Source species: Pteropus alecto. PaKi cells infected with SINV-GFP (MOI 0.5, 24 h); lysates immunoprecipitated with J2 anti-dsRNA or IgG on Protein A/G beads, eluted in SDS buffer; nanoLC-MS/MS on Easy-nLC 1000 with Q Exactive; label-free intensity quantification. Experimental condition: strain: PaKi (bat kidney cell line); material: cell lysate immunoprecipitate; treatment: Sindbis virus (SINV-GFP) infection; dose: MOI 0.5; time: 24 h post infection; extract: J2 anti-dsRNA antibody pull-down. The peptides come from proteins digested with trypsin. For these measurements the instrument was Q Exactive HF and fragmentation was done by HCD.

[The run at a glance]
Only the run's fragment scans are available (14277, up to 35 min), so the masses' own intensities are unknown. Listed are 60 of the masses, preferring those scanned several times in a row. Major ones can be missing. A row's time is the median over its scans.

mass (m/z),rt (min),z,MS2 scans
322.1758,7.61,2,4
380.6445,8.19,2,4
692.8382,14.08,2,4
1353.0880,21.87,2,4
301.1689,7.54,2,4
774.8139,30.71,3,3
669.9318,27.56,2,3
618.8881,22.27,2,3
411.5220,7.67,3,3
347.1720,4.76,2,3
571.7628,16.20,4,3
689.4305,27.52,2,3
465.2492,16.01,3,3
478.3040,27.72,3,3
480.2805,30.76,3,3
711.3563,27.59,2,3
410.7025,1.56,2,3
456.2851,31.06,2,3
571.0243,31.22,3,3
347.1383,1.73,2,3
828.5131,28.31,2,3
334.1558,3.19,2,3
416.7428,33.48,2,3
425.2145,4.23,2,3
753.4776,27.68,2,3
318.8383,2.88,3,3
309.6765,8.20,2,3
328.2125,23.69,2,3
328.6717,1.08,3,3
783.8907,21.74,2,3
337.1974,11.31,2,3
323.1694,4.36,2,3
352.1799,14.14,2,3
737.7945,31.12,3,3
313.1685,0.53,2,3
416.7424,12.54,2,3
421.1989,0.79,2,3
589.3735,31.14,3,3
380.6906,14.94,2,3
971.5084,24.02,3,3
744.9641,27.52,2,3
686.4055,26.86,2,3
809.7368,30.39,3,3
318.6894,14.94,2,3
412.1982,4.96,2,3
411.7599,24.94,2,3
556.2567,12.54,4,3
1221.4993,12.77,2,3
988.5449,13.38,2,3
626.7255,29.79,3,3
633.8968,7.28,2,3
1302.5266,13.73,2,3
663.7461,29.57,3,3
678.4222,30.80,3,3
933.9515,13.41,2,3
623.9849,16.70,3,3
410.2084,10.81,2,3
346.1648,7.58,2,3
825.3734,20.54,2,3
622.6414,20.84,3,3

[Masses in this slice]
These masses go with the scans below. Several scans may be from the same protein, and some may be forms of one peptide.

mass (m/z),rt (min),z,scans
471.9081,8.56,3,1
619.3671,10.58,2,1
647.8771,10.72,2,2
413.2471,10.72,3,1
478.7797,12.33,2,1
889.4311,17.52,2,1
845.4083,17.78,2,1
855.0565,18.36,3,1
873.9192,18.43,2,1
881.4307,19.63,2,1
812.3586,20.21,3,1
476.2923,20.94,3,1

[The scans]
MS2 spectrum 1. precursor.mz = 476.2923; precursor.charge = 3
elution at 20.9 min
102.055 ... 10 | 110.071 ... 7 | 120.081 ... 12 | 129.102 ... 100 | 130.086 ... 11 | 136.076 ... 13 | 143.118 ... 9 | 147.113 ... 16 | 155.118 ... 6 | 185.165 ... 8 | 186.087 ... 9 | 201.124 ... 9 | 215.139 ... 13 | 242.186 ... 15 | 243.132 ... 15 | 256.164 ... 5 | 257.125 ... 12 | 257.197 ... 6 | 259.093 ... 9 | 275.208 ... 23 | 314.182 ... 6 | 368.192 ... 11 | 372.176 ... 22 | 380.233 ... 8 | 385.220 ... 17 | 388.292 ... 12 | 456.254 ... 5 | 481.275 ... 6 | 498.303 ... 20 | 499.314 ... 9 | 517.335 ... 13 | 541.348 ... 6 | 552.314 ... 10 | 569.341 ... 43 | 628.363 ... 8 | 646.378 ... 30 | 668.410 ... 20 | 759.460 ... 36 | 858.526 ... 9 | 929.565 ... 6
Candidates:
* KNAAIAVLEELKK	confident
Source protein: Double-stranded RNA-binding protein Staufen homolog 1 (PAL_GLEAN10024452, L5K0J5)
What each peak is:
102.055	immonium E
129.102	y1-H2O
130.086	y1-NH3
147.113	y1
186.087	internal NA
215.139	internal LE-CO
242.186	internal LK
243.132	internal LE
256.164	internal AAI
257.125	internal NAA
257.197	y2-H2O
259.093	internal EE
275.208	y2
314.182	b3
368.192	b4-NH3
372.176	internal LEE
380.233	y6++
385.220	b4
388.292	y3
481.275	b5-NH3
498.303	b5
517.335	y4
541.348	a6
552.314	b6-NH3
569.341	b6
628.363	y5-H2O
646.378	y5
668.410	b7
759.460	y6
858.526	y7
929.565	y8

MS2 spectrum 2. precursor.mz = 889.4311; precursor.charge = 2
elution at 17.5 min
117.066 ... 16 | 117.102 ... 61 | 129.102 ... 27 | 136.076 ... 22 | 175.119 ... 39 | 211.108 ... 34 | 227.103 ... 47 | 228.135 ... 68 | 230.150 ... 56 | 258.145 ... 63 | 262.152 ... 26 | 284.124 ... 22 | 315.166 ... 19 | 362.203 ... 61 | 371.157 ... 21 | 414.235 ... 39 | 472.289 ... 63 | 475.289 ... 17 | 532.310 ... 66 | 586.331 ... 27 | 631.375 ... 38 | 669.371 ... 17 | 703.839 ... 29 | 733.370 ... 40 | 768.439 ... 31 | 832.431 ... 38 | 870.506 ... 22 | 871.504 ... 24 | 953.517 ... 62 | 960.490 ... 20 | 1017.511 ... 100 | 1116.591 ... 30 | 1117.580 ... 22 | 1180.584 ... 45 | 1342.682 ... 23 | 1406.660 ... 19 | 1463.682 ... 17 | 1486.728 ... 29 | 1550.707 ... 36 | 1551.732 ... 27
Candidates:
* VQSGPEYGQVM[+15.9949]NPISR	confident
Source protein: Double-stranded RNA-binding protein Staufen homolog 1 (PAL_GLEAN10024452, L5K0J5)
What each peak is:
136.076	immonium Y
175.119	y1
211.108	b2-NH3
227.103	internal PE
228.135	b2
262.152	y2
284.124	internal GPE
315.166	b3
371.157	internal SGPE
472.289	y4
586.331	y5
669.371	y6-CH4SO
703.839	y12++
733.370	y6
768.439	y7-CH4SO
832.431	y7
953.517	y9-CH4SO
960.490	y8
1017.511	y9
1180.584	y10
1342.682	y12-CH4SO
1406.660	y12
1463.682	y13
1486.728	y14-CH4SO
1550.707	y14

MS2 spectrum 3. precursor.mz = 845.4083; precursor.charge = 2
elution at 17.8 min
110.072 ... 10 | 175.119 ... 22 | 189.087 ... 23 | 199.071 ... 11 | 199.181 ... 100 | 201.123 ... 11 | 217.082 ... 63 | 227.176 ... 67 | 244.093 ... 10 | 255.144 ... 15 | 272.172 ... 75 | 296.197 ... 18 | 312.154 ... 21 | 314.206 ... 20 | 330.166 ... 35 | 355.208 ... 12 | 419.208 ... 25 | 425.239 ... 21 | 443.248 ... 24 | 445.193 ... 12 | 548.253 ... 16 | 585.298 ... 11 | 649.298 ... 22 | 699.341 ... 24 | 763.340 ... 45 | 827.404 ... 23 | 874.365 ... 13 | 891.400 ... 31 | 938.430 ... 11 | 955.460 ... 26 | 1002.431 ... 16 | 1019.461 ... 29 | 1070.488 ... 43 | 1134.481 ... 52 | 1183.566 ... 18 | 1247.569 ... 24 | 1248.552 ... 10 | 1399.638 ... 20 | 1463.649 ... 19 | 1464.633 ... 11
Candidates:
* LLSELDQQNTEM[+15.9949]PR	confident
Source protein: Double-stranded RNA-binding protein Staufen homolog 1 (PAL_GLEAN10024452, L5K0J5)
What each peak is:
175.119	y1
189.087	internal SE-CO
199.071	internal SE-H2O
199.181	a2
201.123	internal LS
217.082	internal SE
227.176	b2
244.093	internal DQ
255.144	y2-NH3
272.172	y2
296.197	b3-H2O
312.154	internal LSE-H2O
314.206	b3
330.166	internal LSE
355.208	y3-CH4SO
419.208	y3
425.239	b4-H2O
443.248	b4
445.193	internal SELD
548.253	y4
585.298	y5-CH4SO
649.298	y5
699.341	y6-CH4SO
763.340	y6
827.404	y7-CH4SO
874.365	y7-NH3
891.400	y7
955.460	y8-CH4SO
1002.431	y8-NH3
1019.461	y8
1070.488	y9-CH4SO
1134.481	y9
1183.566	y10-CH4SO
1247.569	y10
1399.638	y12-CH4SO
1463.649	y12

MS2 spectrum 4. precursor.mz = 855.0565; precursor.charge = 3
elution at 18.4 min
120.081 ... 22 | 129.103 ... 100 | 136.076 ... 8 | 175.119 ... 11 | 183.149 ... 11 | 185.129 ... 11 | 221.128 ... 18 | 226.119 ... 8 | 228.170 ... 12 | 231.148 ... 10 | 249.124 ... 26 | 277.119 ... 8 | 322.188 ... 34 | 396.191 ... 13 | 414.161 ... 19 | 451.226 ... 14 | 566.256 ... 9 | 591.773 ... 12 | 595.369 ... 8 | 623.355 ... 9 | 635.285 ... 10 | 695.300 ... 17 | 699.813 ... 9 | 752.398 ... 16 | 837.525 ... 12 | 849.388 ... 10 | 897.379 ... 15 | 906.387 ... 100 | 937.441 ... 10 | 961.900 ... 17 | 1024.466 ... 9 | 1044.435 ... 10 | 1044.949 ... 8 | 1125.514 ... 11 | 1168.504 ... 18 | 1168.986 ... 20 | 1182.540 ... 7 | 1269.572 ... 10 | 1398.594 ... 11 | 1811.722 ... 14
Candidates:
* KVTFFEPGSGDESGTSNKEDEFR	confident
Source protein: Double-stranded RNA-binding protein Staufen homolog 1 (PAL_GLEAN10024452, L5K0J5)
What each peak is:
120.081	immonium F
175.119	y1
221.128	internal TF-CO
226.119	y3++
228.170	b2
249.124	internal TF
277.119	internal FE
322.188	y2
396.191	internal TFF
414.161	internal PGSGD
451.226	y3
566.256	y4
591.773	y10++
623.355	b5
635.285	y11++
695.300	y5
699.813	y12++
752.398	b6
849.388	prec-NH3+++
897.379	y17-H2O++
906.387	y17++
937.441	y7
961.900	y18-H2O++
1024.466	y8
1044.435	y19++
1125.514	y9
1168.504	y21++
1182.540	y10
1269.572	y11

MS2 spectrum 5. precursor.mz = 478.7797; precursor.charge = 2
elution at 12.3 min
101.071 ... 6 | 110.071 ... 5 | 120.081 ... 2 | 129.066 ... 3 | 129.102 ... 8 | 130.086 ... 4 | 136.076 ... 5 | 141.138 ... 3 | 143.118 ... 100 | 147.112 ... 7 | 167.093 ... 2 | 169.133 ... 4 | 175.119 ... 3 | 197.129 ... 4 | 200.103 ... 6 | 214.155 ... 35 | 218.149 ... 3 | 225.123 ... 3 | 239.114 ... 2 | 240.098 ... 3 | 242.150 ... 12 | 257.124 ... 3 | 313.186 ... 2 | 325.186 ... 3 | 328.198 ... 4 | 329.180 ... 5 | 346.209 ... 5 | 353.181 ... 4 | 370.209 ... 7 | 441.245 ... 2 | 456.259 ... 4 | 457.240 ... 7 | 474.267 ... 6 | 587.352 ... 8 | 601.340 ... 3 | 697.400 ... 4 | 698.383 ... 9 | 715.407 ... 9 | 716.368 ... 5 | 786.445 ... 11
Candidates:
* [+57.0215]-LAQIQQAK	leaning
Source protein: Double-stranded RNA-binding protein Staufen homolog 1 (PAL_GLEAN10024452, L5K0J5), if the peptide is right
What each peak is:
101.071	immonium Q
129.102	y1-H2O
130.086	y1-NH3
143.118	a1
147.112	y1
200.103	internal AQ
214.155	a2
218.149	y2
242.150	b2
257.124	internal QQ
313.186	internal AQI
328.198	y3-H2O
329.180	y3-NH3
346.209	y3
353.181	b3-NH3
370.209	b3
441.245	internal AQIQ
456.259	y4-H2O
457.240	y4-NH3
474.267	y4
587.352	y5
698.383	y6-NH3
715.407	y6
786.445	y7

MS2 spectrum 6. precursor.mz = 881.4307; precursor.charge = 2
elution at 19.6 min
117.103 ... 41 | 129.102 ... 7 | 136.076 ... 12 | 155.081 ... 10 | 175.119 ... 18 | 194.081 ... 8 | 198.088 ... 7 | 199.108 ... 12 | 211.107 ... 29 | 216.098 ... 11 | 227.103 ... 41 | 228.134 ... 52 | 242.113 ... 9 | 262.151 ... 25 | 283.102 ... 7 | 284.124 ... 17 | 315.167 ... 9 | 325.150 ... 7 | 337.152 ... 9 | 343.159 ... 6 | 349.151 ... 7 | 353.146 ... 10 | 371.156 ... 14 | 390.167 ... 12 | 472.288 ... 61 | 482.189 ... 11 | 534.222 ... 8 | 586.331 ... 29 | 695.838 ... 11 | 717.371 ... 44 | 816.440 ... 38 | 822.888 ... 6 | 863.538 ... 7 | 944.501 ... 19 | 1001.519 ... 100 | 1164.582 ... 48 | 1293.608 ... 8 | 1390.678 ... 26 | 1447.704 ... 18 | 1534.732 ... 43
Against scan 2, this peptide measures about 16.00 Da lighter. Recurring here: that scan's b2, b3, y1, y2, y4 and y5. Moved by the same mass: that scan's y6 to 717.371, y7 to 816.440, y8 to 944.501, y9 to 1001.519, y10 to 1164.582.
Candidates:
* VQSGPEYGQVMNPISR	confident
Source protein: Double-stranded RNA-binding protein Staufen homolog 1 (PAL_GLEAN10024452, L5K0J5)
What each peak is:
136.076	immonium Y
155.081	internal GP
175.119	y1
198.088	internal QS-H2O
199.108	internal PE-CO
211.107	b2-NH3
216.098	internal QS
227.103	internal PE
228.134	b2
242.113	internal SGP
262.151	y2
284.124	internal GPE
315.167	b3
349.151	internal YGQ
371.156	internal SGPE
390.167	internal PEY
472.288	y4
586.331	y5
695.838	y12++
717.371	y6
816.440	y7
822.888	y15-H2O++
944.501	y8
1001.519	y9
1164.582	y10
1390.678	y12
1447.704	y13
1534.732	y14

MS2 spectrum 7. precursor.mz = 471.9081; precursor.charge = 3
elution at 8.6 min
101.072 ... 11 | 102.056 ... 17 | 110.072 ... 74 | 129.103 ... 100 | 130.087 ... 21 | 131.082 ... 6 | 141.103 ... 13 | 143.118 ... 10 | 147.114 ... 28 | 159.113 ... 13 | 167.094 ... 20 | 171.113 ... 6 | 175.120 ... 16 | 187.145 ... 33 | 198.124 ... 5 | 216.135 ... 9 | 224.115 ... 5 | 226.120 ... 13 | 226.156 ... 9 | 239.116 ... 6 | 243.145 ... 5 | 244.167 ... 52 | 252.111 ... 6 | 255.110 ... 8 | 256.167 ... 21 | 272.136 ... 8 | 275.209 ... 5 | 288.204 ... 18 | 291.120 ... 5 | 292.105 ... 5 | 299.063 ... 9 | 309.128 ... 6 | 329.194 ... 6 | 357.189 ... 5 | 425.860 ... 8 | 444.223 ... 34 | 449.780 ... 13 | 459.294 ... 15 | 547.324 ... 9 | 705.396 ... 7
Candidates:
* VGNHTAEGTGTNKK	fairly confident
Source protein: Double-stranded RNA-binding protein Staufen homolog 1 (PAL_GLEAN10024452, L5K0J5)
What each peak is:
102.056	immonium E
110.072	immonium H
129.103	a2
130.087	y1-NH3
147.114	y1
243.145	a3
275.209	y2
309.128	internal GNH
547.324	y5
705.396	y7

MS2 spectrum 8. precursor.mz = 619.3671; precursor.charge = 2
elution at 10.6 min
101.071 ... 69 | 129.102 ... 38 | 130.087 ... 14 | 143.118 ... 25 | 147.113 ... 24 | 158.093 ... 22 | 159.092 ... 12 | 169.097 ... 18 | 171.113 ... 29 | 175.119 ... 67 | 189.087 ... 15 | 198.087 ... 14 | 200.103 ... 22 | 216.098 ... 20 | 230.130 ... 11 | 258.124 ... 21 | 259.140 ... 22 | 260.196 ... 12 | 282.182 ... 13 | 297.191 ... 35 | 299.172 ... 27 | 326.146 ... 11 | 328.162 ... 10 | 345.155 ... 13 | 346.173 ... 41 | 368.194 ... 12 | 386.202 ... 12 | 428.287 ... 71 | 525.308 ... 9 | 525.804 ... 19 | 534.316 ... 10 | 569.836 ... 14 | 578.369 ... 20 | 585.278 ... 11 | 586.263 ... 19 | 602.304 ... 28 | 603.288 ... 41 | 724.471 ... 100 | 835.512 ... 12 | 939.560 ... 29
Candidates:
* VAQSQPAKPALK	confident
Source protein: Double-stranded RNA-binding protein Staufen homolog 1 (PAL_GLEAN10024452, L5K0J5)
What each peak is:
101.071	immonium Q
129.102	y1-H2O
130.087	y1-NH3
143.118	a2
147.113	y1
169.097	internal PA
171.113	b2
198.087	internal QS-H2O
200.103	internal AQ
216.098	internal QS
260.196	y2
282.182	internal PAL
297.191	internal PAK
299.172	b3
368.194	b4-H2O
386.202	b4
428.287	y4
525.308	y10-H2O++
525.804	y10-NH3++
534.316	y10++
569.836	y11++
578.369	internal PAKPAL
724.471	y7
939.560	y9

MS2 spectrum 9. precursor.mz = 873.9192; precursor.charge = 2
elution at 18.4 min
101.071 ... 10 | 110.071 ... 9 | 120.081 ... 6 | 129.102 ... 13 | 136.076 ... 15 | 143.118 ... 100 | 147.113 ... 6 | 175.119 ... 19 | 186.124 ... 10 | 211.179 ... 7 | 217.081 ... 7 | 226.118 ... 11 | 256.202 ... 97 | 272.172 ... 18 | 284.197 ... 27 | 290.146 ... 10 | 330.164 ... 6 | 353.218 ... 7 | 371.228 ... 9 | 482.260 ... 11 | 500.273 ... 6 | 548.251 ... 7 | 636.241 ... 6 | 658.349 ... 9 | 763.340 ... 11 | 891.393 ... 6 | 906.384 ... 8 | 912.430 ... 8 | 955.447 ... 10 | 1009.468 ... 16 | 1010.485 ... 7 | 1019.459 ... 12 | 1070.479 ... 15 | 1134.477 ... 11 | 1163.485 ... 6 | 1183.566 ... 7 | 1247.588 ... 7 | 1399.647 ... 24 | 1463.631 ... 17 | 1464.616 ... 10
Relative to scan 3, this peptide measures about 57.02 Da heavier. Shared peaks include scan 3's y1, y2, y4, y6, y7, y8, y9 and y12. Shifted by that mass: scan 3's b2 to 284.197, b3 to 371.228, b4 to 500.273.
Candidates:
* [+57.0215]-LLSELDQQNTEM[+15.9949]PR	leaning
Source protein: Double-stranded RNA-binding protein Staufen homolog 1 (PAL_GLEAN10024452, L5K0J5), if the peptide is right
What each peak is:
101.071	immonium Q
143.118	a1
175.119	y1
217.081	internal SE
256.202	a2
272.172	y2
284.197	b2
330.164	internal LSE
353.218	b3-H2O
371.228	b3
482.260	b4-H2O
500.273	b4
548.251	y4
763.340	y6
891.393	y7
1019.459	y8
1070.479	y9-CH4SO
1134.477	y9
1183.566	y10-CH4SO
1399.647	y12-CH4SO
1463.631	y12

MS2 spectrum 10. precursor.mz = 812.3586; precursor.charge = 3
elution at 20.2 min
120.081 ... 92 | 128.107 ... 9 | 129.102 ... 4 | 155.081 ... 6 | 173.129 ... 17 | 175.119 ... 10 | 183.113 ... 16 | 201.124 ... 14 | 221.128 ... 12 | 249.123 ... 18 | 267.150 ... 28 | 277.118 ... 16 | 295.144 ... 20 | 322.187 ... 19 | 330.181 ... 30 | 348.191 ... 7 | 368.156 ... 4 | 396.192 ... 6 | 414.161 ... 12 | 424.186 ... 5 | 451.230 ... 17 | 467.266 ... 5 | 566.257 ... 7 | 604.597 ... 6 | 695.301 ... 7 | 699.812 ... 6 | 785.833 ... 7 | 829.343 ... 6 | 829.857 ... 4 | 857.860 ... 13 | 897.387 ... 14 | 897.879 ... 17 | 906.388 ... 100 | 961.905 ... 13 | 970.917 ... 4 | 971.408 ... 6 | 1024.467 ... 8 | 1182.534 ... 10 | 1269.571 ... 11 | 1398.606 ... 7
Against scan 4, the neutral mass is about 128.09 Da lighter. Recurring here: scan 4's y3, y4, y5, y8, y10, y11, y12++ and y17++.
Candidates:
* VTFFEPGSGDESGTSNKEDEFR	confident
Source protein: Double-stranded RNA-binding protein Staufen homolog 1 (PAL_GLEAN10024452, L5K0J5)
What each peak is:
120.081	immonium F
155.081	internal PG
173.129	a2
175.119	y1
183.113	b2-H2O
201.124	b2
221.128	internal TF-CO
249.123	internal TF
267.150	internal FF-CO
277.118	internal FE
295.144	internal FF
322.187	y2
330.181	b3-H2O
348.191	b3
396.192	internal TFF
414.161	internal PGSGD
424.186	internal FFE
451.230	y3
566.257	y4
695.301	y5
699.812	y12++
785.833	y14++
829.343	y15++
857.860	y16++
897.387	y17-H2O++
897.879	y17-NH3++
906.388	y17++
961.905	y18-H2O++
970.917	y18++
1024.467	y8
1182.534	y10
1269.571	y11
1398.606	y12

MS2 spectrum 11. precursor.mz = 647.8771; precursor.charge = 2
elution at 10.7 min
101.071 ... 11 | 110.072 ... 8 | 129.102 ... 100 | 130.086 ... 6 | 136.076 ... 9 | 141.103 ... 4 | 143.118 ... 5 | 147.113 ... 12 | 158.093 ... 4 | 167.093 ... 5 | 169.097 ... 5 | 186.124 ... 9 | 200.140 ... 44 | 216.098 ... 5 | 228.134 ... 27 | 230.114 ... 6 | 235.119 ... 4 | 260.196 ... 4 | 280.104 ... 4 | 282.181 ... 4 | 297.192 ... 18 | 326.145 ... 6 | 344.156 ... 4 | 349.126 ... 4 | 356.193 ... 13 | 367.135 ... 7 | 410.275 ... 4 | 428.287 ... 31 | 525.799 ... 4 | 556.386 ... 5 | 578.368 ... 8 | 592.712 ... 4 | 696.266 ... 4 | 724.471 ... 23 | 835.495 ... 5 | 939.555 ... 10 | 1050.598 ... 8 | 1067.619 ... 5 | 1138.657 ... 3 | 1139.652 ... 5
Compared with scan 8, the neutral mass is about 57.02 Da heavier. Shared peaks include that scan's y1, y2, y4, y7 and y9. Shifted by that mass: that scan's b2 to 228.134, b3 to 356.193.
Candidates:
* [+57.0215]-VAQSQPAKPALK	fairly confident
Source protein: Double-stranded RNA-binding protein Staufen homolog 1 (PAL_GLEAN10024452, L5K0J5)
What each peak is:
101.071	immonium Q
129.102	a1
130.086	y1-NH3
141.103	internal PA-CO
147.113	y1
169.097	internal PA
200.140	a2
216.098	internal QS
228.134	b2
260.196	y2
282.181	internal PAL
297.192	internal PAK
326.145	internal QSQ-H2O
344.156	internal QSQ
356.193	b3
410.275	y4-H2O
428.287	y4
525.799	y10-NH3++
556.386	y5
578.368	internal PAKPAL
724.471	y7
835.495	y8-NH3
939.555	y9
1050.598	y10-NH3
1067.619	y10
1138.657	y11

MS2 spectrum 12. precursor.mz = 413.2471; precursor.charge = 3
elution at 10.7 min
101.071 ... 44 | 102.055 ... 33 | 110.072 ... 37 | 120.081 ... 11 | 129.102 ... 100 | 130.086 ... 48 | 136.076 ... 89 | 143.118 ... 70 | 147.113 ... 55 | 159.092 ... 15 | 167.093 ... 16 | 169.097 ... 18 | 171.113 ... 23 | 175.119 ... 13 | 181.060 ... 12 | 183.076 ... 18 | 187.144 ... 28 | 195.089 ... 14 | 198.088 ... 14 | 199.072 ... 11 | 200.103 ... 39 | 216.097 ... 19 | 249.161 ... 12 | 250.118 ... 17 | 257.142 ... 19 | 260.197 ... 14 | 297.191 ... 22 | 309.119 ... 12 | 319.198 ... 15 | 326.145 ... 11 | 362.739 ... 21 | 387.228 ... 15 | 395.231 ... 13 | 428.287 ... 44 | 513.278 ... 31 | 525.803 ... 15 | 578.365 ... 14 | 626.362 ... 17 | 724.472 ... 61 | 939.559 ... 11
Same neutral mass as scan 8, at another charge and at about the same time. Recurring here: scan 8's b2, y1, y2, y4, y7 and y9.
Candidates:
* VAQSQPAKPALK	confident
Source protein: Double-stranded RNA-binding protein Staufen homolog 1 (PAL_GLEAN10024452, L5K0J5)
What each peak is:
101.071	immonium Q
129.102	y1-H2O
130.086	y1-NH3
143.118	a2
147.113	y1
171.113	b2
260.197	y2
297.191	internal PAK
362.739	y7++
428.287	y4
525.803	y10-NH3++
578.365	internal PAKPAL
724.472	y7
939.559	y9

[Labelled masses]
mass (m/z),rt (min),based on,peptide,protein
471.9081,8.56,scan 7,VGNHTAEGTGTNKK,Double-stranded RNA-binding protein Staufen homolog 1 (L5K0J5)
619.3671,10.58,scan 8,VAQSQPAKPALK,Double-stranded RNA-binding protein Staufen homolog 1 (L5K0J5)
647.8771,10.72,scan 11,[+57.0215]-VAQSQPAKPALK,Double-stranded RNA-binding protein Staufen homolog 1 (L5K0J5)
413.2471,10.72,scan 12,VAQSQPAKPALK,Double-stranded RNA-binding protein Staufen homolog 1 (L5K0J5)
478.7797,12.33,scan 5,[+57.0215]-LAQIQQAK (uncertain),"Double-stranded RNA-binding protein Staufen homolog 1 (L5K0J5), if the peptide is right"
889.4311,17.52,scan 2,VQSGPEYGQVM[+15.9949]NPISR,Double-stranded RNA-binding protein Staufen homolog 1 (L5K0J5)
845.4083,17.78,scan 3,LLSELDQQNTEM[+15.9949]PR,Double-stranded RNA-binding protein Staufen homolog 1 (L5K0J5)
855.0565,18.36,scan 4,KVTFFEPGSGDESGTSNKEDEFR,Double-stranded RNA-binding protein Staufen homolog 1 (L5K0J5)
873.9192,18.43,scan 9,[+57.0215]-LLSELDQQNTEM[+15.9949]PR (uncertain),"Double-stranded RNA-binding protein Staufen homolog 1 (L5K0J5), if the peptide is right"
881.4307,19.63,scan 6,VQSGPEYGQVMNPISR,Double-stranded RNA-binding protein Staufen homolog 1 (L5K0J5)
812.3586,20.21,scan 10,VTFFEPGSGDESGTSNKEDEFR,Double-stranded RNA-binding protein Staufen homolog 1 (L5K0J5)
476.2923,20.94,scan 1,KNAAIAVLEELKK,Double-stranded RNA-binding protein Staufen homolog 1 (L5K0J5)

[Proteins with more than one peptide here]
- Scans 1, 2, 3, 4, 6, 7, 8, 10, 11 and 12: 7 peptides of Double-stranded RNA-binding protein Staufen homolog 1 (PAL_GLEAN10024452, L5K0J5). These scans cover residues 333-345, 369-384, 419-432, 450-461, 476-498 and 646-659 of its 750 residues. Scans 5 and 9 may belong here too.